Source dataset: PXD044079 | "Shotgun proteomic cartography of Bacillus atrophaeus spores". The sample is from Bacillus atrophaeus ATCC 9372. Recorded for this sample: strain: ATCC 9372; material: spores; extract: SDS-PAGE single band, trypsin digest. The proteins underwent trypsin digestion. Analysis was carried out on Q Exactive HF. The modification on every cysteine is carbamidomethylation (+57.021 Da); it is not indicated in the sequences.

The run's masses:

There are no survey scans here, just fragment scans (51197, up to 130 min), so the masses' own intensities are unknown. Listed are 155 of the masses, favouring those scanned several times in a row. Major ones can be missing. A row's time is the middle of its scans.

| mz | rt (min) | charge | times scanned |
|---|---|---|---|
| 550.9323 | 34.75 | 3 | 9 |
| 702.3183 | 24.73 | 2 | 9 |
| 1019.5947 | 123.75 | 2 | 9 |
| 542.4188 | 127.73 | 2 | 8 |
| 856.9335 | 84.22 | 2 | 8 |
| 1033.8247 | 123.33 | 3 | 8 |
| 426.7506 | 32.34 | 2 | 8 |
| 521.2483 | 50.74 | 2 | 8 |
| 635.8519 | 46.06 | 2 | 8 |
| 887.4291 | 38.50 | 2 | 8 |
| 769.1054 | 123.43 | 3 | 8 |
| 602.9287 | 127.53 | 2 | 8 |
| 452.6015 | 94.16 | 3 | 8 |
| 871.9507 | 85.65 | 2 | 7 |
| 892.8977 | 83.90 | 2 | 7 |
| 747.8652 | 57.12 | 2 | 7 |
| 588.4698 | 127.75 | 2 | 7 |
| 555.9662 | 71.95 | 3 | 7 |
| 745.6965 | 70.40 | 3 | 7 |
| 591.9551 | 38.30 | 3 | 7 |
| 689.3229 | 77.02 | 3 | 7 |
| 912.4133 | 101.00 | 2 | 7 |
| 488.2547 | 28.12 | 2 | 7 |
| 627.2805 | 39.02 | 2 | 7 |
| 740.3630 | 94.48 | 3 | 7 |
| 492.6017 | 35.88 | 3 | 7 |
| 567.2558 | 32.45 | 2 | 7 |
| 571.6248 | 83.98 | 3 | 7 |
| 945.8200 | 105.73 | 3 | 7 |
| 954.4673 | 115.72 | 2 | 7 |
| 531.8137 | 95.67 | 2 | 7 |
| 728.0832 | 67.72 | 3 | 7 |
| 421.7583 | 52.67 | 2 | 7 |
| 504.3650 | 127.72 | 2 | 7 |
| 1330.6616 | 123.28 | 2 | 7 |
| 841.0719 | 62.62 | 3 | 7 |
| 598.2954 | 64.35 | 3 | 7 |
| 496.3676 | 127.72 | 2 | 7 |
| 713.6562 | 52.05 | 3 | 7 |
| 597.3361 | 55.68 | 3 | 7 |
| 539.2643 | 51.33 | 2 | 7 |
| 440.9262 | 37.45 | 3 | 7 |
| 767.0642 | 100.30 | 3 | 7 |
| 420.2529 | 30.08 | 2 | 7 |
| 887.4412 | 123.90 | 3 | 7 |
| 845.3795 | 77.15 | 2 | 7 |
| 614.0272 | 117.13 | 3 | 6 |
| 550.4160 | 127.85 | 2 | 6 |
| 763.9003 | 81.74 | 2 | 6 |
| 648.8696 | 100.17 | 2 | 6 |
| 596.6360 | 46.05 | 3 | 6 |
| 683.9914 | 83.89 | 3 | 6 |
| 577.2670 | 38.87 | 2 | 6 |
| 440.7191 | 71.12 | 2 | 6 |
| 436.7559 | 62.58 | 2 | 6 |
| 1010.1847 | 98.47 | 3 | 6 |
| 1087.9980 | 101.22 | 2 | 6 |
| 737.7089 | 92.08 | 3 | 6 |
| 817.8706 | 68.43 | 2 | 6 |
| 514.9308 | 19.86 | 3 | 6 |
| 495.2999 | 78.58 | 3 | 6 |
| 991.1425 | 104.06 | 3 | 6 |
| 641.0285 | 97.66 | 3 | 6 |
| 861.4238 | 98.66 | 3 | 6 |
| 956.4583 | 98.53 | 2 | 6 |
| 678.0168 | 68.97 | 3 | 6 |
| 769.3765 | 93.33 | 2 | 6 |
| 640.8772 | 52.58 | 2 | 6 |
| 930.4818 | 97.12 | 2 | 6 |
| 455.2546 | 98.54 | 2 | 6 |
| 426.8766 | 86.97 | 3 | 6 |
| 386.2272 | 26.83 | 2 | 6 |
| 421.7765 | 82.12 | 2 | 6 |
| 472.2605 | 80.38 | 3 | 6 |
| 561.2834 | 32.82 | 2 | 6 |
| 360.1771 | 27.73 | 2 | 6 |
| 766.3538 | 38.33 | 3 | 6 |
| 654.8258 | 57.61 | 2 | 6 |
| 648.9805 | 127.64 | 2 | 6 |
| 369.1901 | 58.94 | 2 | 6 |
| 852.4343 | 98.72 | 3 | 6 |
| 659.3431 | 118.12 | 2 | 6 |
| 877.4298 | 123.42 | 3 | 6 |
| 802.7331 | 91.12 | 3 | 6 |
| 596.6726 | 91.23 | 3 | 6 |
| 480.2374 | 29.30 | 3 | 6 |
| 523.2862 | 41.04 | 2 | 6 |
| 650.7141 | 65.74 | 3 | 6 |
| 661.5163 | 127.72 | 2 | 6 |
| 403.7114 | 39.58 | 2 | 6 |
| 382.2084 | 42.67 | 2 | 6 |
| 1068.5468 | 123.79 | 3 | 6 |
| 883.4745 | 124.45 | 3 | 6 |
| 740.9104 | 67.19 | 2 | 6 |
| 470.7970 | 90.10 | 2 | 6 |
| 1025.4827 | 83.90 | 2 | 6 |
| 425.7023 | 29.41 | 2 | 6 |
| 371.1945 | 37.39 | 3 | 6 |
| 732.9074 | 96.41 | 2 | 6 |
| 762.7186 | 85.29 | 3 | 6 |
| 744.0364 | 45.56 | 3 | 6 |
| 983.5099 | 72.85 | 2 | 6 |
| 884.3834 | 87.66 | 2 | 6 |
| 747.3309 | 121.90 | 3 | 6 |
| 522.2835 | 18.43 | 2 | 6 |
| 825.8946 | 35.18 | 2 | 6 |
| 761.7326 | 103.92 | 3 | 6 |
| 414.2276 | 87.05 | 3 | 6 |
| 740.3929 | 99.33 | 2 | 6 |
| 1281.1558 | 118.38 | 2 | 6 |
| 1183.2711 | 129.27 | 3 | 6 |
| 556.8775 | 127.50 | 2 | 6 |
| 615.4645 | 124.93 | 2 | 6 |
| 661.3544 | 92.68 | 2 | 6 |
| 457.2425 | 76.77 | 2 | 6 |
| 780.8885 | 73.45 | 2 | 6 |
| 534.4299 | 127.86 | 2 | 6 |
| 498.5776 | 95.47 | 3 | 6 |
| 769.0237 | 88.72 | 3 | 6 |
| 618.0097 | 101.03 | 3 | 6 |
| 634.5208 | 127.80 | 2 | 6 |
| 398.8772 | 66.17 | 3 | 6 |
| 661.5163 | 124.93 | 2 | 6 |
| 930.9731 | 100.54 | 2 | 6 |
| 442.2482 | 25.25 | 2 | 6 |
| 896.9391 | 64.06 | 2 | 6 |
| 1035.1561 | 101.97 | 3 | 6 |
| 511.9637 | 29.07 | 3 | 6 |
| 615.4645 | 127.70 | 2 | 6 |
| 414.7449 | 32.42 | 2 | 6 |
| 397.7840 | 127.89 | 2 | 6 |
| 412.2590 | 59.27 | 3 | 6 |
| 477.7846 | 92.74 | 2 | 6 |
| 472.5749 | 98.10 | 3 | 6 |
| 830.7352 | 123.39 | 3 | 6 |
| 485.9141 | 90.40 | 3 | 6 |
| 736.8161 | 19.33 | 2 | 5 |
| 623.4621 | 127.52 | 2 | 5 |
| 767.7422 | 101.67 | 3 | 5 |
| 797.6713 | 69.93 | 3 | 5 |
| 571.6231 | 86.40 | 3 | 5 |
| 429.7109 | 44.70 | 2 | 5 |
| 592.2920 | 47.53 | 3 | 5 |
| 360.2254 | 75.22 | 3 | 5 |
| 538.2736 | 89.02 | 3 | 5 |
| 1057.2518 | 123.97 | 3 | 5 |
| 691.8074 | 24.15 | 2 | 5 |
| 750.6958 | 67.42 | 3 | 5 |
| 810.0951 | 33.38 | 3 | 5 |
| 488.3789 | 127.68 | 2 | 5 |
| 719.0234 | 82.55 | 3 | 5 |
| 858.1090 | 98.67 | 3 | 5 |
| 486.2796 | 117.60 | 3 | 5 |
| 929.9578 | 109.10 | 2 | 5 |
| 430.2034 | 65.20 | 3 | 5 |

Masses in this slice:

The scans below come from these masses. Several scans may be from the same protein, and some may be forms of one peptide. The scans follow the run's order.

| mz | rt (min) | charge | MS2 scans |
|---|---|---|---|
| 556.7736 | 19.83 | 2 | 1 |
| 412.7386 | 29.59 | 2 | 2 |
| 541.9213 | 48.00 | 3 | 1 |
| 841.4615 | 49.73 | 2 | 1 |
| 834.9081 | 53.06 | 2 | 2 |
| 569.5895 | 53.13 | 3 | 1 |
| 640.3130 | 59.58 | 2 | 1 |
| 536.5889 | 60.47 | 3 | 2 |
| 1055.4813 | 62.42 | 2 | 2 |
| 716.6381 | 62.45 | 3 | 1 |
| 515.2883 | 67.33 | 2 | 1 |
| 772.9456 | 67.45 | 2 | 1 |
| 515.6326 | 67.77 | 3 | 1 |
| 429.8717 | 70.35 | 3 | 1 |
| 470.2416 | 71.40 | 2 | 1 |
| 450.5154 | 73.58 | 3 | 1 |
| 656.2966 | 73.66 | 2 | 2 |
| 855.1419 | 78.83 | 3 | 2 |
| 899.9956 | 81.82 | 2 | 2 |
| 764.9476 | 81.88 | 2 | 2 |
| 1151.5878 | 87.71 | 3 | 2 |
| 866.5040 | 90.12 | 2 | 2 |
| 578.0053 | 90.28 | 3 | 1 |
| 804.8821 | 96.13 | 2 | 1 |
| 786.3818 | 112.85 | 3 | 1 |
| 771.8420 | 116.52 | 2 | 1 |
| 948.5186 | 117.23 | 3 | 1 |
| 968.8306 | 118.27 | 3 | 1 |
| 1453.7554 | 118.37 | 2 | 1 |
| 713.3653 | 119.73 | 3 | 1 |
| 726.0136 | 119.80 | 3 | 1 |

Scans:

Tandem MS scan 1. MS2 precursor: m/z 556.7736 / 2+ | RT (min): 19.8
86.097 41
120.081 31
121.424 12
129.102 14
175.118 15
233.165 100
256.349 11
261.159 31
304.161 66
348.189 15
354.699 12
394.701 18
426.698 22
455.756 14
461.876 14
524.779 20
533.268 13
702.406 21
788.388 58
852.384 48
Assignment: FISAM[Oxidation]KDER
Confidence: 99%
Assignments:
Imm-L/I	86.097
Imm-F	120.081
y1+	175.118
a2+	233.165
b2+	261.159
y2+	304.161
b3+	348.189
y7++	426.698
y7-CH4SO+	788.388
y7+	852.384

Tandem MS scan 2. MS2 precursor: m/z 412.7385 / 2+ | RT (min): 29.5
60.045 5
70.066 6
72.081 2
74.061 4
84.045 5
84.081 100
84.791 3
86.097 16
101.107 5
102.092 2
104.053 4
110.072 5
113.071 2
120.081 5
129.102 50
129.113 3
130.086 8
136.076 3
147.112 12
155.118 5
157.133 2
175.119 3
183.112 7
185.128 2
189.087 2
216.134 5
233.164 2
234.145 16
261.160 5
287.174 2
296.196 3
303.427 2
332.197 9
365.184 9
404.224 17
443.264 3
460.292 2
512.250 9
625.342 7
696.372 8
Assignment: KALFMSK
Confidence: 99%
Assignments:
Imm-S	60.045
Imm-K-NH3	84.081
Imm-L/I	86.097
a1+	101.107
Imm-M	104.053
Imm-F	120.081
y1-H2O+	129.102
y1-NH3+	130.086
y1+	147.112
b2-NH3+	183.112
y2-H2O+	216.134
y2+	234.145
b3-NH3+	296.196
int ALF	332.197
y3+	365.184
precursor-NH3++	404.224
b4-NH3+	443.264
b4+	460.292
y4+	512.250
y5+	625.342
y6+	696.372

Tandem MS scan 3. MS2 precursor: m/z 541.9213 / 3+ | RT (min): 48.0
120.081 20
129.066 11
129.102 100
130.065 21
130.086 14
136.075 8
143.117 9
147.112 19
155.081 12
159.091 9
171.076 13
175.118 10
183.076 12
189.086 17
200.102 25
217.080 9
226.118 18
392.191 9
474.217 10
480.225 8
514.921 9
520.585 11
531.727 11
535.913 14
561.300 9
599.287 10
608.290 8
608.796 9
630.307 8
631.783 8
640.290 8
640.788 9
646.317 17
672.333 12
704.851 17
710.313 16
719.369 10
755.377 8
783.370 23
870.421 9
Assignment: TDKEGVFHTEWM[Oxidation]K
Confidence: 99%
Assignments:
Imm-F	120.081
y1-H2O+	129.102
y1-NH3+	130.086
y1+	147.112
Imm-W	159.091
a2+	189.086
b2+	217.080
b4+	474.217
y3+	480.225
precursor-CH4SO+++	520.585
precursor-H2O+++	535.913
y10-CH4SO++	608.290
y10-CH4SO++ 13C	608.796
b6+	630.307
y10++	640.290
y10++ 13C	640.788
y5-CH4SO+	646.317
y5+	710.313
y6-CH4SO+	783.370

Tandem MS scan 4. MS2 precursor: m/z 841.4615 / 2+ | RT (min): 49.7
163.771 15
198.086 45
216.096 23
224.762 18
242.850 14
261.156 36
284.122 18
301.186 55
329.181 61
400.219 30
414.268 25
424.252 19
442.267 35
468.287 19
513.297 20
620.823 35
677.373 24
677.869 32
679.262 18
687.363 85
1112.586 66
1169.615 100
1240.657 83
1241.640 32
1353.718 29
Assignment: ASGLLAGPEAKPVTENK
Confidence: 90%
Assignments:
b3-H2O+	198.086
b3+	216.096
y2+	261.156
int GPE	284.122
a4+	301.186
b4+	329.181
a5+	414.268
b5-H2O+	424.252
b5+	442.267
b6+	513.297
y12++	620.823
y13++	677.373
y13++ 13C	677.869
y6+	687.363
y10+	1112.586
y11+	1169.615
y12+	1240.657
y13+	1353.718

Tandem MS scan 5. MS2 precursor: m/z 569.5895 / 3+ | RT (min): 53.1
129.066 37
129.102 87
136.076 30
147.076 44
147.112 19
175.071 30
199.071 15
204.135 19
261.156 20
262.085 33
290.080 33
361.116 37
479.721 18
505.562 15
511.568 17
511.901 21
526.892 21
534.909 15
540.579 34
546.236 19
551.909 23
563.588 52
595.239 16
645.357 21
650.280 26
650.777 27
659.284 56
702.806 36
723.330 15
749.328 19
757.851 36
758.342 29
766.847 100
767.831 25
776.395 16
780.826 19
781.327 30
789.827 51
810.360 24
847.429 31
Assignment: unidentified

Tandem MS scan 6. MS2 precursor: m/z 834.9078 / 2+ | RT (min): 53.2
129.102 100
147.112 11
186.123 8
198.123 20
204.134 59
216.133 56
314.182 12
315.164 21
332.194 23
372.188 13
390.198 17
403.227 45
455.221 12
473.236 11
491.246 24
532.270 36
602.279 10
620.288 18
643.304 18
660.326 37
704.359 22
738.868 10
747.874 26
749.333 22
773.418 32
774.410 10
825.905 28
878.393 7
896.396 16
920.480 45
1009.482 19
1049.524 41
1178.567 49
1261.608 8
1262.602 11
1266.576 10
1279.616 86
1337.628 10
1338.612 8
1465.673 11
Assignment: SSSKTEEFLQEAQGK
Confidence: 99%
Assignments:
y1-H2O+	129.102
y1+	147.112
y2-H2O+	186.123
int SK-H2O	198.123
y2+	204.134
int SK	216.133
y3-H2O+	314.182
y3-NH3+	315.164
y3+	332.194
b4-H2O+	372.188
b4+	390.198
y4+	403.227
b5-H2O+	473.236
b5+	491.246
y5+	532.270
b6-H2O+	602.279
b6+	620.288
y6-NH3+	643.304
y6+	660.326
y12++	704.359
y13-H2O++	738.868
y13++	747.874
b7+	749.333
y7+	773.418
precursor-H2O++	825.905
b8-H2O+	878.393
b8+	896.396
y8+	920.480
b9+	1009.482
y9+	1049.524
y10+	1178.567
y11-H2O+	1261.608
y11-NH3+	1262.602
b11+	1266.576
y11+	1279.616
b12+	1337.628
b13+	1465.673

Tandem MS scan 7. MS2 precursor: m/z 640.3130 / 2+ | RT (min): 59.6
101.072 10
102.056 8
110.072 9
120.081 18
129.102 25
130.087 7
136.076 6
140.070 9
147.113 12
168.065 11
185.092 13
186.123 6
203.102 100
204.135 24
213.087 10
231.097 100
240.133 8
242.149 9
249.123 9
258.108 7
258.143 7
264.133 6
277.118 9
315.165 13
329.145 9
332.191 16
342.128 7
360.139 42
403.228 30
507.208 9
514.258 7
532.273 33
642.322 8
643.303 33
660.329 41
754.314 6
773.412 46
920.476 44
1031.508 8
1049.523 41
Against scan 6, the neutral mass is about 389.19 Da lighter. The peaks in common include scan 6's y2+, y3+, y4+, y5+, y6+, y7+, y8+ and y9+. Shifted by that mass: that scan's b6+ to 231.097 (b2+ here), b7+ to 360.139 (b3+ here), b8+ to 507.208 (b4+ here).
Assignment: TEEFLQEAQGK
Confidence: 99%
Assignments:
Imm-Q	101.072
Imm-E	102.056
Imm-F	120.081
y1-H2O+	129.102
y1-NH3+	130.087
y1+	147.113
y2-H2O+	186.123
a2+	203.102
y2+	204.135
b2-H2O+	213.087
b2+	231.097
int LQ	242.149
int EF-CO	249.123
int QE	258.108
int EF	277.118
y3-NH3+	315.165
int QEA	329.145
y3+	332.191
b3-H2O+	342.128
b3+	360.139
y4+	403.228
b4+	507.208
y5-H2O+	514.258
y5+	532.273
y6-H2O+	642.322
y6-NH3+	643.303
y6+	660.329
y7+	773.412
y8+	920.476
y9-H2O+	1031.508
y9+	1049.523

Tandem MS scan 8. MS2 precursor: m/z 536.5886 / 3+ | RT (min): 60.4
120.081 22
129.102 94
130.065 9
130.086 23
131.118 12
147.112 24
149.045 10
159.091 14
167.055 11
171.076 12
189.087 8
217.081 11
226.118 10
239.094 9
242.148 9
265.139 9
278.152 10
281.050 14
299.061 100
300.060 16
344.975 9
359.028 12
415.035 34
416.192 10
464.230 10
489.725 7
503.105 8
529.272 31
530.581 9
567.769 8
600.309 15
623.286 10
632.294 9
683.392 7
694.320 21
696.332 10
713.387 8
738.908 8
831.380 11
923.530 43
Against scan 3, the neutral mass is about 16.00 Da lighter. Recurring here: that scan's b2+ and y1+. Shifted by that mass, divided by the ion's charge: that scan's y3+ to 464.230, y5+ to 694.320, y10++ to 632.294.
Assignment: TDKEGVFHTEWMK
Confidence: 99%
Assignments:
Imm-F	120.081
y1-H2O+	129.102
y1-NH3+	130.086
y1+	147.112
Imm-W	159.091
a2+	189.087
b2+	217.081
y2+	278.152
y6++	416.192
y3+	464.230
y7++	489.725
precursor-H2O+++	530.581
y9++	567.769
y10-H2O++	623.286
y10++	632.294
y5+	694.320
y11++	696.332
y6+	831.380
Apparently also in the isolation window: IQNSIKPLLAPQER, 3+, precursor 536.31. Ions: b2+ 242.148, y4+ 529.272, y5+ 600.309, y6+ 713.387, y8+ 923.530

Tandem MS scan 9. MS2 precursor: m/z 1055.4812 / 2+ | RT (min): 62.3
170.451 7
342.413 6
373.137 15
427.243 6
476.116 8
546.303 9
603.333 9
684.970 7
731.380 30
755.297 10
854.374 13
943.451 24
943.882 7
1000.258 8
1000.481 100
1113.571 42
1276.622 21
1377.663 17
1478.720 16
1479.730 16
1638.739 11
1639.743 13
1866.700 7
Assignment: VDGEACTTYIGPDGAGHYVK
Confidence: 99%
Assignments:
y4+	546.303
y5+	603.333
y7+	731.380
y9+	943.451
y10+	1000.481
y11+	1113.571
y12+	1276.622
y13+	1377.663
y14+	1478.720
y14+ 13C	1479.730
y15+	1638.739
y15+ 13C	1639.743

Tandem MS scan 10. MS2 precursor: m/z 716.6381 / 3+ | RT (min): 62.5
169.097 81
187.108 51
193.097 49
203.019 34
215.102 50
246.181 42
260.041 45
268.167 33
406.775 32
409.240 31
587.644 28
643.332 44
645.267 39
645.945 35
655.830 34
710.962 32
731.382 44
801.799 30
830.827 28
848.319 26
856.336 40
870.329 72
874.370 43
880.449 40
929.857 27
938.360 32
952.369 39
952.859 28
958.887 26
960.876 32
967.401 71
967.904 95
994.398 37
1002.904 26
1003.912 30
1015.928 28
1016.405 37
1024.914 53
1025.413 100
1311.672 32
Assignment: VDGEACTTYIGPDGAGHYVK with a calcium ion in place of two protons (+37.947 Da); the site is not settled
Confidence: 40%
Assignments:
a2+	187.108
b2+	215.102
y2+	246.181
int IGP	268.167
y3+	409.240
y18+++	645.267
precursor-NH3+++	710.962
y7+	731.382
b17++	870.329
y16++	874.370
y18-NH3++	958.887
y18++	967.401
y18++ 13C	967.904
y19-NH3++	1016.405
y19++	1024.914
y19++ 13C	1025.413

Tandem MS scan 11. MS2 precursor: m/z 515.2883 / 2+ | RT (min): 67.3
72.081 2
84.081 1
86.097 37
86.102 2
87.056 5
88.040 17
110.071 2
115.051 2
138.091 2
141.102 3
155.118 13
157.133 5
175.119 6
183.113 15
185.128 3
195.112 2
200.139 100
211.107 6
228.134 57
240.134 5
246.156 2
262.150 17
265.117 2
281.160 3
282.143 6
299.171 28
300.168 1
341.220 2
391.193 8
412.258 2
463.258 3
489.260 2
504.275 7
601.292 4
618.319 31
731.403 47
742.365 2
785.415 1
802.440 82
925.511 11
Assignment: NLALNIESR
Confidence: 99%
Assignments:
Imm-L/I	86.097
a1+	87.056
int LA-CO	157.133
y1+	175.119
int LA	185.128
a2+	200.139
b2-NH3+	211.107
b2+	228.134
y2+	262.150
b3-H2O+	281.160
b3-NH3+	282.143
b3+	299.171
int LNI	341.220
y3+	391.193
b4+	412.258
y4+	504.275
y5-NH3+	601.292
y5+	618.319
y6+	731.403
y7-NH3+	785.415
y7+	802.440

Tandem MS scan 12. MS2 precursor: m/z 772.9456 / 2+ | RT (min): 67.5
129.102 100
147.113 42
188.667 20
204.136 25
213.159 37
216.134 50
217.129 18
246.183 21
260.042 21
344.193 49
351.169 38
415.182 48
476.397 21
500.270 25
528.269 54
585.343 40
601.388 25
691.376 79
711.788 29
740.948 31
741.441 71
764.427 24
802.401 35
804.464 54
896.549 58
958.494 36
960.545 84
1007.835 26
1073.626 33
Assignment: SKQQIGVIGLAVM[Oxidation]GK
Confidence: 99%
Assignments:
y1-H2O+	129.102
y1+	147.113
y2+	204.136
int VI	213.159
b2+	216.134
b3+	344.193
y3+	351.169
b5+	585.343
y7+	691.376
precursor-CH4SO++	740.948
precursor-NH3++	764.427
y8+	804.464
y10+	960.545
y11+	1073.626

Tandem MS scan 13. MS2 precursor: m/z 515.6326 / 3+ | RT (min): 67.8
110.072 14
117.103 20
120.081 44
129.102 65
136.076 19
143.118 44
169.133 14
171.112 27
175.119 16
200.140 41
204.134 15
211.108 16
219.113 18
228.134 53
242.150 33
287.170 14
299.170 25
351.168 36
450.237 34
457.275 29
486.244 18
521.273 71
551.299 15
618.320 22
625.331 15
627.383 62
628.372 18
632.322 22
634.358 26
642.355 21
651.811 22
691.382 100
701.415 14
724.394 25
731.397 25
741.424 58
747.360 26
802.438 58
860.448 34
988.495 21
The same neutral mass as scan 12, at another charge and at about the same time. Shared peaks include scan 12's y2+, y3+ and y7+.
Assignment: SKQQIGVIGLAVM[Oxidation]GK
Confidence: 98%
Assignments:
y1-H2O+	129.102
y2+	204.134
int GLA	242.150
y3-CH4SO+	287.170
int QIG	299.170
y3+	351.168
y4+	450.237
y5-CH4SO+	457.275
y5+	521.273
b6-NH3+	625.331
y7-CH4SO+	627.383
y6+	634.358
b6+	642.355
y7+	691.382
b7-NH3+	724.394
b7+	741.424

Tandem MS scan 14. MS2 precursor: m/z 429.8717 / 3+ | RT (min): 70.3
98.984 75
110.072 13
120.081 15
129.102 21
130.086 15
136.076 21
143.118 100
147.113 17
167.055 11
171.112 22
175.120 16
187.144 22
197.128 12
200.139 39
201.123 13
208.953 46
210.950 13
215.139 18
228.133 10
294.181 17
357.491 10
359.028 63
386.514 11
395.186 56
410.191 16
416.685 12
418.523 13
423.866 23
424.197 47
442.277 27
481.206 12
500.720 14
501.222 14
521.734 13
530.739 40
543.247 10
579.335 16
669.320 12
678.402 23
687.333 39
Assignment: no reliable match

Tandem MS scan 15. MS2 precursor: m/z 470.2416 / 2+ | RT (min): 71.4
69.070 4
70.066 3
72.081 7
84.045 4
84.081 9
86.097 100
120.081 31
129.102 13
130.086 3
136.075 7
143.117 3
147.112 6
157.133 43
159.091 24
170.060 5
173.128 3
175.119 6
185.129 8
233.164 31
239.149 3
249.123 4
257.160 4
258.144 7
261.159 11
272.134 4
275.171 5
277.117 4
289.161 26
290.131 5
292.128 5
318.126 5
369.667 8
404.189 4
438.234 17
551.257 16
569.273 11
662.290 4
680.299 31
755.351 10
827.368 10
Assignment: ALWMYQK
Confidence: 99%
Assignments:
Imm-Q-NH3	84.045
Imm-K-NH3	84.081
Imm-L/I	86.097
y1-H2O+	129.102
y1-NH3+	130.086
Imm-Y	136.075
y1+	147.112
a2+	157.133
Imm-W	159.091
b2+	185.129
y2-H2O+	257.160
y2-NH3+	258.144
y2+	275.171
int WM-CO	290.131
int YQ	292.128
int WM	318.126
y5-NH3++	369.667
y3+	438.234
y4+	569.273
y5+	755.351
Apparently also in the isolation window: IFEFDNR, 2+, precursor 470.73. Ions: y1+ 175.119, b2+ 261.159, y2+ 289.161, y3+ 404.189, y4+ 551.257, y5+ 680.299, y6+ 827.368

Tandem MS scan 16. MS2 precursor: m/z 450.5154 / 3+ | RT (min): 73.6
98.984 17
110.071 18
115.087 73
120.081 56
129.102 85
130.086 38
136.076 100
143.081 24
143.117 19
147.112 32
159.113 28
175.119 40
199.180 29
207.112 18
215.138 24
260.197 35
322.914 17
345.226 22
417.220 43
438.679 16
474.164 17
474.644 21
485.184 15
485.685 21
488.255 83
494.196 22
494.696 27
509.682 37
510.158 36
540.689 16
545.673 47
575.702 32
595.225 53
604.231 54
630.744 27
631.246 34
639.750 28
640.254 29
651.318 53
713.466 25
Assignment: AASDEYNWDLK with a calcium ion in place of two protons (+37.947 Da); the site is not settled
Confidence: 90%
Assignments:
a2+	115.087
y1-H2O+	129.102
y1-NH3+	130.086
Imm-Y	136.076
b2+	143.081
y1+	147.112
y2+	260.197
y6++	438.679
y7-H2O++	494.196
y7-H2O++ 13C	494.696
y9-H2O++	595.225
y9++	604.231
y10-H2O++	630.744
y10-H2O++ 13C	631.246
y10++	639.750
y10++ 13C	640.254

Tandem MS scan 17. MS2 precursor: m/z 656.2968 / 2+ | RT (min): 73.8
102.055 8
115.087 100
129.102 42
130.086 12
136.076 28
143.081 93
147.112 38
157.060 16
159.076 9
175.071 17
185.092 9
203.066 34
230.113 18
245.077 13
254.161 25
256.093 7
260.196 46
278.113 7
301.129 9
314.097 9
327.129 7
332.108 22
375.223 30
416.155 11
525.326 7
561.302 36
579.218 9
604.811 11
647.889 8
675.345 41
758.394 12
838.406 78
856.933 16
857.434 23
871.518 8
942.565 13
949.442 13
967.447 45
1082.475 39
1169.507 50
Against scan 16, this peptide measures about 37.95 Da lighter. The peaks in common include that scan's b2+, y1+ and y2+.
Assignment: AASDEYNWDLK
Confidence: 99%
Assignments:
Imm-E	102.055
a2+	115.087
y1-H2O+	129.102
y1-NH3+	130.086
Imm-Y	136.076
b2+	143.081
y1+	147.112
int AS	159.076
int SD-CO	175.071
int SD	203.066
b3+	230.113
int DE	245.077
y2+	260.196
int YN	278.113
int NW	301.129
int SDE-H2O	314.097
b4-H2O+	327.129
int SDE	332.108
y3+	375.223
int NWD	416.155
y4+	561.302
int YNWD	579.218
y5+	675.345
y6+	838.406
y7-H2O+	949.442
y7+	967.447
y8+	1082.475
y9+	1169.507

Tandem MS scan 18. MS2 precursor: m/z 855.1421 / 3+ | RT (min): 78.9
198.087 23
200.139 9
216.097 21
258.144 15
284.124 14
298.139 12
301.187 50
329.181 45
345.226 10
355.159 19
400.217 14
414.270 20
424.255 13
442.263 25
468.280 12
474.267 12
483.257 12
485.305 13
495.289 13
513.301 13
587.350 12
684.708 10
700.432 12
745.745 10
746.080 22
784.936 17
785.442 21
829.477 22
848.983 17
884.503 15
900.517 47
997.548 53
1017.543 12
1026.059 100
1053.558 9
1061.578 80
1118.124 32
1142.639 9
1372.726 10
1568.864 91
Compared with scan 4, the neutral mass is about 881.50 Da heavier. The peaks in common include scan 4's b3+, b4+, b5+ and b6+. Moved by the same mass, divided by the ion's charge: scan 4's y2+ to 1142.639 (y10+ here), y6+ to 1568.864 (y14+ here), y12++ to 1061.578 (y20++ here), y13++ to 1118.124 (y21++ here).
Assignment: ASGLLAGPEAKPVTENKAELIEAVR
Confidence: 99%
Assignments:
b3-H2O+	198.087
int AK	200.139
b3+	216.097
int SGL	258.144
int GPE	284.124
int PEA	298.139
a4+	301.187
b4+	329.181
y3+	345.226
int AGPE	355.159
a5+	414.270
b5-H2O+	424.255
b5+	442.263
y4+	474.267
a6+	485.305
b6-H2O+	495.289
b6+	513.301
y5+	587.350
y6+	700.432
y14++	784.936
y14++ 13C	785.442
y7+	829.477
y15++	848.983
y16++	884.503
y8+	900.517
y18++	997.548
y19-NH3++	1017.543
y19++	1026.059
y20++	1061.578
y21++	1118.124
y10+	1142.639
y12+	1372.726
y14+	1568.864

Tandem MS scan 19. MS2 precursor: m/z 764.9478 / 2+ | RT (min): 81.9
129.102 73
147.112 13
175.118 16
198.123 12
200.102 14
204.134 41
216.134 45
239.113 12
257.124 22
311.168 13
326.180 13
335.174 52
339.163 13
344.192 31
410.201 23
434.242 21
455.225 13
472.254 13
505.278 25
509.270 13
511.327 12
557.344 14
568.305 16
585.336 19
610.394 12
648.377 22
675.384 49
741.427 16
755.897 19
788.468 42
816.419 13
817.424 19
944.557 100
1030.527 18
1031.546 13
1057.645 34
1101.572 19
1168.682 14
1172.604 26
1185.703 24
Relative to scan 13, this peptide measures about 15.99 Da lighter. Recurring here: scan 13's b7+ and y2+. Shifted by that mass: that scan's y3+ to 335.174, y4+ to 434.242, y5+ to 505.278, y7+ to 675.384.
Assignment: SKQQIGVIGLAVMGK
Confidence: 99%
Assignments:
y1-H2O+	129.102
y1+	147.112
b2-H2O+	198.123
y2+	204.134
b2+	216.134
int QQ	257.124
b3-H2O+	326.180
y3+	335.174
b3+	344.192
y4+	434.242
b4-NH3+	455.225
b4+	472.254
y5+	505.278
a5+	557.344
b5-NH3+	568.305
b5+	585.336
y7+	675.384
b7+	741.427
y8+	788.468
y10+	944.557
y11+	1057.645
y12-NH3+	1168.682
y12+	1185.703

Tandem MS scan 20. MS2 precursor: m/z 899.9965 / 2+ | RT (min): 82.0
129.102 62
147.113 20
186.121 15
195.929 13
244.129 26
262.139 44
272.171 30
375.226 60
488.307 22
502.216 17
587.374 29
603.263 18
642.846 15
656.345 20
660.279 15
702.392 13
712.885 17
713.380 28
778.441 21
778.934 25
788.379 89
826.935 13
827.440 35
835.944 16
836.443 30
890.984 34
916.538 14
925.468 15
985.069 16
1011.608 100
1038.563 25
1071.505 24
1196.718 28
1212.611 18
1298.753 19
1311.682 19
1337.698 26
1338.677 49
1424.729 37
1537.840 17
Assignment: KDEETGKPLVDVILDK
Confidence: 99%
Assignments:
y1-H2O+	129.102
y1+	147.113
b2+	244.129
y2+	262.139
y3+	375.226
y4+	488.307
b4+	502.216
y5+	587.374
b5+	603.263
b12++	656.345
b6+	660.279
y6+	702.392
b13++	712.885
y14++	778.441
b7+	788.379
b15++	826.935
y15-NH3++	827.440
y15++	835.944
y15++ 13C	836.443
precursor-H2O++	890.984
y9+	1011.608
y11+	1196.718
b11+	1212.611
b12+	1311.682
b14+	1537.840

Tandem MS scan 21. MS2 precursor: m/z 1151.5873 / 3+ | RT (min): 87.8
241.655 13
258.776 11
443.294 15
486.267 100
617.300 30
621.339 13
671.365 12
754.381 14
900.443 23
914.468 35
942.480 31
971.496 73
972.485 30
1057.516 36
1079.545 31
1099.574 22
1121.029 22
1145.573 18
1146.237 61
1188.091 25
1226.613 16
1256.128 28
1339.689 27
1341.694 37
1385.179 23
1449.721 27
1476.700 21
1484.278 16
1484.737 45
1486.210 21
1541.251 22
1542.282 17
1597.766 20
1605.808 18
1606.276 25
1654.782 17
Assignment: NKELAESGIHFIGTGVSGGEEGALKGPSIMPGGQK
Confidence: 90%
Assignments:
y5+	486.267
y6+	617.300
b7-H2O+	754.381
y19++	900.443
y9+	914.468
b9+	942.480
y10+	971.496
y23++	1057.516
b10+	1079.545
y11+	1099.574
b23++	1121.029
precursor-H2O+++	1145.573
b11+	1226.613
y26++	1256.128
b12+	1339.689
y31++	1484.737
y32++	1541.251
y33++	1605.808

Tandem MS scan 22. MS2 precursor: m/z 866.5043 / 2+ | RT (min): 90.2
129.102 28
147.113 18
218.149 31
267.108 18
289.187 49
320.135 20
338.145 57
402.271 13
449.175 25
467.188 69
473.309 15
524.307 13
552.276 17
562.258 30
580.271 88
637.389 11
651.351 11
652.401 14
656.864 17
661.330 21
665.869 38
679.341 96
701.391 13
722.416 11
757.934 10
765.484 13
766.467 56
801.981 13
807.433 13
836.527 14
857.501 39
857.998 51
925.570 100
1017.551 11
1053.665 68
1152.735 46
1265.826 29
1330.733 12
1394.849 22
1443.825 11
Assignment: EAHELVKPILEAIAAK
Confidence: 99%
Assignments:
y1-H2O+	129.102
y1+	147.113
y2+	218.149
int HE	267.108
y3+	289.187
b3-H2O+	320.135
b3+	338.145
y4+	402.271
b4-H2O+	449.175
b4+	467.188
y5+	473.309
int PILEA	524.307
a5+	552.276
b5-H2O+	562.258
b5+	580.271
int PILEAI	637.389
b12-H2O++	656.864
b6-H2O+	661.330
b12++	665.869
b6+	679.341
b13++	722.416
b14++	757.934
y14++	766.467
y15++	801.981
b7+	807.433
precursor-H2O++	857.501
precursor-H2O++ 13C	857.998
y9+	925.570
y10+	1053.665
y11+	1152.735
y12+	1265.826
b12+	1330.733
y13+	1394.849
b13+	1443.825

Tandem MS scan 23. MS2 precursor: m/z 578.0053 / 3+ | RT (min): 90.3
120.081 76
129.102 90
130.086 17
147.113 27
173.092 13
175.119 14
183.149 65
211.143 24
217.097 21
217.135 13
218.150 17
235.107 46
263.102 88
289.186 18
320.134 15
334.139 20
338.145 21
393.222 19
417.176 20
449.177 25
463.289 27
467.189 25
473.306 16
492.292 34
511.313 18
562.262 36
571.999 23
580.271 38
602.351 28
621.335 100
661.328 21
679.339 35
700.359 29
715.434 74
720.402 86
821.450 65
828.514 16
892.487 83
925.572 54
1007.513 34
The same neutral mass as scan 22, in a different charge state and at about the same time. The peaks in common include that scan's b4+, b5+, b6+, y1+, y2+, y3+, y5+ and y9+.
Assignment: EAHELVKPILEAIAAK
Confidence: 99%
Assignments:
y1-H2O+	129.102
y1-NH3+	130.086
y1+	147.113
a2+	173.092
y2+	218.150
y3+	289.186
b3-H2O+	320.134
b3+	338.145
b4-H2O+	449.177
y9++	463.289
b4+	467.189
y5+	473.306
y14+++	511.313
b5-H2O+	562.262
precursor-H2O+++	571.999
b5+	580.271
y6+	602.351
b6-H2O+	661.328
b6+	679.339
y7+	715.434
y8+	828.514
y9+	925.572
Apparently also in the isolation window: FDATVEVAFR, 2+, precursor 577.80. Ions: y1+ 175.119, b2+ 263.102, b3+ 334.139, y3+ 393.222, y4+ 492.292, y5+ 621.335, y6+ 720.402, y7+ 821.450, y8+ 892.487, y9+ 1007.513

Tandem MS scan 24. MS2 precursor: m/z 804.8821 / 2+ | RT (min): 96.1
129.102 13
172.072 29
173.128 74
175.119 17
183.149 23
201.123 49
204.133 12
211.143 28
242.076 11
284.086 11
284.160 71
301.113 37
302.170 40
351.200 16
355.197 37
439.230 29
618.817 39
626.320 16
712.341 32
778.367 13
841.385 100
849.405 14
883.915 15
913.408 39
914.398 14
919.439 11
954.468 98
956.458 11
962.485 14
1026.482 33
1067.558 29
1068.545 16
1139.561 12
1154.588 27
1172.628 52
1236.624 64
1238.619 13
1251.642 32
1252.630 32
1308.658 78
Assignment: NGEGPSLIECITYR
Confidence: 90%
Assignments:
b2+	172.072
int SL-CO	173.128
y1+	175.119
int SL	201.123
b3-NH3+	284.086
b3+	301.113
int GPSL	355.197
y3+	439.230
y10++	626.320
y5+	712.341
y6+	841.385
y7+	954.468
y8+	1067.558
y9+	1154.588
y10+	1251.642
y11+	1308.658

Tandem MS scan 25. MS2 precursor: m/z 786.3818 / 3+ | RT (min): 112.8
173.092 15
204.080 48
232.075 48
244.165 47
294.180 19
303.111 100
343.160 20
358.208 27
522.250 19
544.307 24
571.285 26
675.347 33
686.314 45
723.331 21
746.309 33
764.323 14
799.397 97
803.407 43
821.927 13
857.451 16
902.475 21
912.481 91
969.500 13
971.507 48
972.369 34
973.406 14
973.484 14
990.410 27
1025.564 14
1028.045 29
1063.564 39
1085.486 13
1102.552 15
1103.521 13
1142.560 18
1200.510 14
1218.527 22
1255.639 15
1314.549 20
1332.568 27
Assignment: EAYDREPELDNLLLDNYFK
Confidence: 99%
Assignments:
a2+	173.092
y2+	294.180
int LDN	343.160
y4+	571.285
y5+	686.314
b12++	723.331
b6-H2O+	746.309
b6+	764.323
y6+	799.397
y7+	912.481
b8+	990.410
y8+	1025.564
b9-H2O+	1085.486
b10-H2O+	1200.510
b10+	1218.527
b11-H2O+	1314.549
b11+	1332.568
Apparently also in the isolation window: CAAIDLAGRDVLEAVQMSVNPK, 3+, precursor 786.41. Ions: b2+ 232.075, y2+ 244.165, b3+ 303.111, y3+ 358.208, y5+ 544.307, y6+ 675.347, y7+ 803.407, y8+ 902.475, y10+ 1102.552, b11+ 1142.560, b12+ 1255.639

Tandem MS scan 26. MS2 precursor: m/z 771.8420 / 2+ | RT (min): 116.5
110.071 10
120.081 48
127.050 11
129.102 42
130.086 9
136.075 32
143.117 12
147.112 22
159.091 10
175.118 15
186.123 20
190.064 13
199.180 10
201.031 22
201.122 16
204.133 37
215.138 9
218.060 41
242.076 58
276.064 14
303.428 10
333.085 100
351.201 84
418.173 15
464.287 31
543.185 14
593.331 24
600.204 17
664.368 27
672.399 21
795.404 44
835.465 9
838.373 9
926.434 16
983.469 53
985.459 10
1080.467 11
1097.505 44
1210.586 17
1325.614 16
Assignment: GCDLNGMMAEIFGK
Confidence: 99%
Assignments:
Imm-F	120.081
y1-H2O+	129.102
y1-NH3+	130.086
y1+	147.112
y2-H2O+	186.123
a2+	190.064
y2+	204.133
b2+	218.060
int CD	276.064
b3+	333.085
y3+	351.201
y4+	464.287
b5-NH3+	543.185
y5+	593.331
b6-NH3+	600.204
y6+	664.368
y7+	795.404
y8+	926.434
y9+	983.469
y10-NH3+	1080.467
y10+	1097.505
y11+	1210.586
y12+	1325.614

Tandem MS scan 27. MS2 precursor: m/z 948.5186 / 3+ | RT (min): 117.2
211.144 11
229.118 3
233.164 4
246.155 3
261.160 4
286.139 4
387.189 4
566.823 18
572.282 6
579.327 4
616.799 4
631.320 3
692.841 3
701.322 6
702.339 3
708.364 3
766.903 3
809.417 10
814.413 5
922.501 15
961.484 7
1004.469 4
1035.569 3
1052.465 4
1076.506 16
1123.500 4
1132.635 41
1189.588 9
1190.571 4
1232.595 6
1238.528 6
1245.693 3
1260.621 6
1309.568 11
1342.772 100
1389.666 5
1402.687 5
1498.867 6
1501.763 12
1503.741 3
Assignment: GTGKWTSQSALDLGVPLPIITESVFAR
Confidence: 99%
Assignments:
int PL	211.144
int LD	229.118
y2+	246.155
int DLG	286.139
int SALD	387.189
y10++	566.823
y5+	579.327
b12++	616.799
b6+	631.320
b14-H2O++	692.841
b7-NH3+	701.322
y6+	708.364
y7+	809.417
y8+	922.501
b10+	1004.469
y9+	1035.569
y10+	1132.635
b12+	1232.595
y12+	1342.772
b14+	1402.687
y14+	1498.867
b15+	1501.763
Apparently also in the isolation window: EAGKPWNEADADTAEAIDFLEYYAR, 3+, precursor 949.10. Ions: y4+ 572.282, y6+ 814.413, y7+ 961.484, y8+ 1076.506, y9+ 1189.588, y10+ 1260.621, y11+ 1389.666

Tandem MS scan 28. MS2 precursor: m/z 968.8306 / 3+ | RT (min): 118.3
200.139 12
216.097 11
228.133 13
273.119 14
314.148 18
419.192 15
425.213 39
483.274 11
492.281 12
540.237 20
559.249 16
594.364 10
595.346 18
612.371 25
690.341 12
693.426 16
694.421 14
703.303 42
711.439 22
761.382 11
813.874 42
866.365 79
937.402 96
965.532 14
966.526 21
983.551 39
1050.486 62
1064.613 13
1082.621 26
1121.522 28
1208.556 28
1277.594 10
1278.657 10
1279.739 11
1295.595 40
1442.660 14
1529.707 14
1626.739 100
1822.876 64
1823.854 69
Assignment: QVISLAVSQGVPVPSFSSALAYYDSYR
Confidence: 99%
Assignments:
a2+	200.139
int SQ	216.097
b2+	228.133
int SQG	273.119
int PSFS	419.192
y3+	425.213
y4+	540.237
b6-H2O+	594.364
b6-NH3+	595.346
b6+	612.371
b7-H2O+	693.426
y5+	703.303
b7+	711.439
y14++	813.874
y6+	866.365
y7+	937.402
b10-H2O+	965.532
b10-NH3+	966.526
b10+	983.551
y8+	1050.486
b11-H2O+	1064.613
b11+	1082.621
y9+	1121.522
y10+	1208.556
y11+	1295.595
y12+	1442.660
y14+	1626.739
y16+	1822.876

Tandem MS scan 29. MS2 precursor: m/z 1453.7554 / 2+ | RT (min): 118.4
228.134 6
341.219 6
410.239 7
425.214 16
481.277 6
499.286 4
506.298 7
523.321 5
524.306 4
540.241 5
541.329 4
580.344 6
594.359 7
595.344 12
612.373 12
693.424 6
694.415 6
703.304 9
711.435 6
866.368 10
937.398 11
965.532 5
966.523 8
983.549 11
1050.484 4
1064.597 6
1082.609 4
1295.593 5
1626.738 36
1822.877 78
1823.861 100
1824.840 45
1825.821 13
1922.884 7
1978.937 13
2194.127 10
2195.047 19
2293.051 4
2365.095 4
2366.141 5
Assignment: QVISLAVSQGVPVPSFSSALAYYDSYR picked at isotope +2
Confidence: 90%
Assignments:
b2+	228.134
b3+	341.219
b4-H2O+	410.239
y3+	425.214
b5-H2O+	523.321
b5-NH3+	524.306
y4+	540.241
b5+	541.329
b6-H2O+	594.359
b6-NH3+	595.344
b6+	612.373
b7-H2O+	693.424
b7-NH3+	694.415
y5+	703.304
b7+	711.435
y6+	866.368
y7+	937.398
b10-H2O+	965.532
b10-NH3+	966.523
b10+	983.549
y8+	1050.484
b11-H2O+	1064.597
b11+	1082.609
y11+	1295.593
y14+	1626.738
y16+	1822.877
y18+	1978.937

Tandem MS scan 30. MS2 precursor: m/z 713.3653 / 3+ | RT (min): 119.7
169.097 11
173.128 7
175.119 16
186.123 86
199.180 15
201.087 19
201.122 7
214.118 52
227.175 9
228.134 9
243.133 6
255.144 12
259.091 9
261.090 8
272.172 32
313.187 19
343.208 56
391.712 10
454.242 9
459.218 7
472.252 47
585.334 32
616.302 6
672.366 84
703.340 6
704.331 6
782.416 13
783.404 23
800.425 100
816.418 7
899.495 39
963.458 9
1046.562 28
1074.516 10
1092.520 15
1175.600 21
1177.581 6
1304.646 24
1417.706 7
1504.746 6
Assignment: NVVGTYSIEEFVQSLEAPR
Confidence: 99%
Assignments:
int AP	169.097
int SI-CO	173.128
y1+	175.119
a2+	186.123
int EA	201.087
int SI	201.122
b2+	214.118
int VQ	228.134
int IE	243.133
y2-NH3+	255.144
int EE	259.091
y2+	272.172
b3+	313.187
y3+	343.208
y7-H2O++	391.712
y4-H2O+	454.242
y4+	472.252
y5+	585.334
b6-H2O+	616.302
y6+	672.366
b7-H2O+	703.340
y7-H2O+	782.416
y7-NH3+	783.404
y7+	800.425
b8-H2O+	816.418
y8+	899.495
y9+	1046.562
b10-H2O+	1074.516
b10+	1092.520
y10+	1175.600
y11+	1304.646

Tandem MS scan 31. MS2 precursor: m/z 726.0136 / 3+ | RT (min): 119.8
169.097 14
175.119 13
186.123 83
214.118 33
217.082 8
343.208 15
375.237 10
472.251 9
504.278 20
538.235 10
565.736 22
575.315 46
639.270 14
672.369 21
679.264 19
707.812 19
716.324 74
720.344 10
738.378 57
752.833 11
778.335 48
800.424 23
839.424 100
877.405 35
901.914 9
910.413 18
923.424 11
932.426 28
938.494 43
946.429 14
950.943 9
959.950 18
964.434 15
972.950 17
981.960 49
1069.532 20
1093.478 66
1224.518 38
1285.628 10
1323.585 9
Assignment: NVVGTYSIEEFVQSLEAPR + a calcium ion in place of two protons (+37.947 Da) (site open)
Confidence: 40%
Assignments:
y1+	175.119
a2+	186.123
b2+	214.118
y3+	343.208
y4+	472.251
y6+	672.369
precursor-NH3+++	720.344
y7+	800.424
y16-H2O++	923.424
y16++	932.426
y17-H2O++	972.950
y17++	981.960

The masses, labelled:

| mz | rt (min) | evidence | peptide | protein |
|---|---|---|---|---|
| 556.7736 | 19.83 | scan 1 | FISAM[Oxidation]KDER | 6-phosphogluconate dehydrogenase, decarboxylating (A0ABN3ZBJ5) |
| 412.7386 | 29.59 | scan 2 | KALFMSK | 6-phosphogluconate dehydrogenase, decarboxylating (A0ABN3ZBJ5) |
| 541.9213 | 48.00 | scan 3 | TDKEGVFHTEWM[Oxidation]K | 6-phosphogluconate dehydrogenase, decarboxylating (A0ABN3ZBJ5) |
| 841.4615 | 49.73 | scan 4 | ASGLLAGPEAKPVTENK | 6-phosphogluconate dehydrogenase, decarboxylating (A0ABN3ZBJ5) |
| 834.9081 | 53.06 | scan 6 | SSSKTEEFLQEAQGK | 6-phosphogluconate dehydrogenase, decarboxylating (A0ABN3ZBJ5) |
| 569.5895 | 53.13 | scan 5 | unknown | - |
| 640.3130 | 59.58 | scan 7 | TEEFLQEAQGK | 6-phosphogluconate dehydrogenase, decarboxylating (A0ABN3ZBJ5) |
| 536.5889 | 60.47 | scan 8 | TDKEGVFHTEWMK | 6-phosphogluconate dehydrogenase, decarboxylating (A0ABN3ZBJ5) |
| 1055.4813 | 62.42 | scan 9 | VDGEACTTYIGPDGAGHYVK | 6-phosphogluconate dehydrogenase, decarboxylating (A0ABN3ZBJ5) |
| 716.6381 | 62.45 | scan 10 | VDGEACTTYIGPDGAGHYVK with a calcium ion in place of two protons (+37.947 Da) (unlocalised) (only a guess) | 6-phosphogluconate dehydrogenase, decarboxylating (A0ABN3ZBJ5), if the peptide is right |
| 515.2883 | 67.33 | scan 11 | NLALNIESR | 6-phosphogluconate dehydrogenase, decarboxylating (A0ABN3ZBJ5) |
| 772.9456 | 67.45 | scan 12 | SKQQIGVIGLAVM[Oxidation]GK | 6-phosphogluconate dehydrogenase, decarboxylating (A0ABN3ZBJ5) |
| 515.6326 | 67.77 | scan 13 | SKQQIGVIGLAVM[Oxidation]GK | 6-phosphogluconate dehydrogenase, decarboxylating (A0ABN3ZBJ5) |
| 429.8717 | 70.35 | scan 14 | unknown | - |
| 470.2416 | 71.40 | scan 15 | ALWMYQK | Acetoin dehydrogenase E1 component TPP-dependent alpha subunit (A0ABN3Z5V3) |
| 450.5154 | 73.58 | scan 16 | AASDEYNWDLK with a calcium ion in place of two protons (+37.947 Da) (unlocalised) | 6-phosphogluconate dehydrogenase, decarboxylating (A0ABN3ZBJ5) |
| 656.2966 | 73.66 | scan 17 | AASDEYNWDLK | 6-phosphogluconate dehydrogenase, decarboxylating (A0ABN3ZBJ5) |
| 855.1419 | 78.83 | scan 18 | ASGLLAGPEAKPVTENKAELIEAVR | 6-phosphogluconate dehydrogenase, decarboxylating (A0ABN3ZBJ5) |
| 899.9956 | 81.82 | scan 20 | KDEETGKPLVDVILDK | 6-phosphogluconate dehydrogenase, decarboxylating (A0ABN3ZBJ5) |
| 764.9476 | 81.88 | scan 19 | SKQQIGVIGLAVMGK | 6-phosphogluconate dehydrogenase, decarboxylating (A0ABN3ZBJ5) |
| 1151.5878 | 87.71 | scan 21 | NKELAESGIHFIGTGVSGGEEGALKGPSIMPGGQK | 6-phosphogluconate dehydrogenase, decarboxylating (A0ABN3ZBJ5) |
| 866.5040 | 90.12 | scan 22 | EAHELVKPILEAIAAK | 6-phosphogluconate dehydrogenase, decarboxylating (A0ABN3ZBJ5) |
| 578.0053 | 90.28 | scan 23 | EAHELVKPILEAIAAK | 6-phosphogluconate dehydrogenase, decarboxylating (A0ABN3ZBJ5) |
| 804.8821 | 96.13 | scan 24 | NGEGPSLIECITYR | Acetoin dehydrogenase E1 component TPP-dependent alpha subunit (A0ABN3Z5V3) |
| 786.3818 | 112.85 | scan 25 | EAYDREPELDNLLLDNYFK | 6-phosphogluconate dehydrogenase, decarboxylating (A0ABN3ZBJ5) |
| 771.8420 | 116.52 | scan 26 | GCDLNGMMAEIFGK | Acetoin dehydrogenase E1 component TPP-dependent alpha subunit (A0ABN3Z5V3) |
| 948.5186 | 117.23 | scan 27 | GTGKWTSQSALDLGVPLPIITESVFAR | 6-phosphogluconate dehydrogenase, decarboxylating (A0ABN3ZBJ5) |
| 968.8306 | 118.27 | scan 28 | QVISLAVSQGVPVPSFSSALAYYDSYR | 6-phosphogluconate dehydrogenase, decarboxylating (A0ABN3ZBJ5) |
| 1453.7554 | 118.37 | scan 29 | QVISLAVSQGVPVPSFSSALAYYDSYR picked at isotope +2 | 6-phosphogluconate dehydrogenase, decarboxylating (A0ABN3ZBJ5) |
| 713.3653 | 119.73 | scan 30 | NVVGTYSIEEFVQSLEAPR | 6-phosphogluconate dehydrogenase, decarboxylating (A0ABN3ZBJ5) |
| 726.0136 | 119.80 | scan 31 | NVVGTYSIEEFVQSLEAPR with a calcium ion in place of two protons (+37.947 Da); the site is not settled (only a guess) | 6-phosphogluconate dehydrogenase, decarboxylating (A0ABN3ZBJ5), if the peptide is right |

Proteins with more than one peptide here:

- Scans 1, 2, 3, 4, 6, 7, 8, 9, 11, 12, 13, 16, 17, 18, 19, 20, 21, 22, 23, 25, 27, 28, 29 and 30: 18 peptides of 6-phosphogluconate dehydrogenase, decarboxylating (BATR1942_10240, A0ABN3ZBJ5). These scans cover residues 2-25, 35-68, 112-182, 241-256, 261-296, 299-330, 343-353, 377-395, 407-433 and 457-469 of its 469 residues. Scans 10 and 31 may belong here too.
- Scans 15, 24 and 26: 3 peptides of Acetoin dehydrogenase E1 component TPP-dependent alpha subunit (BATR1942_01640, A0ABN3Z5V3). These scans cover residues 16-22, 83-96 and 234-247 of its 329 residues.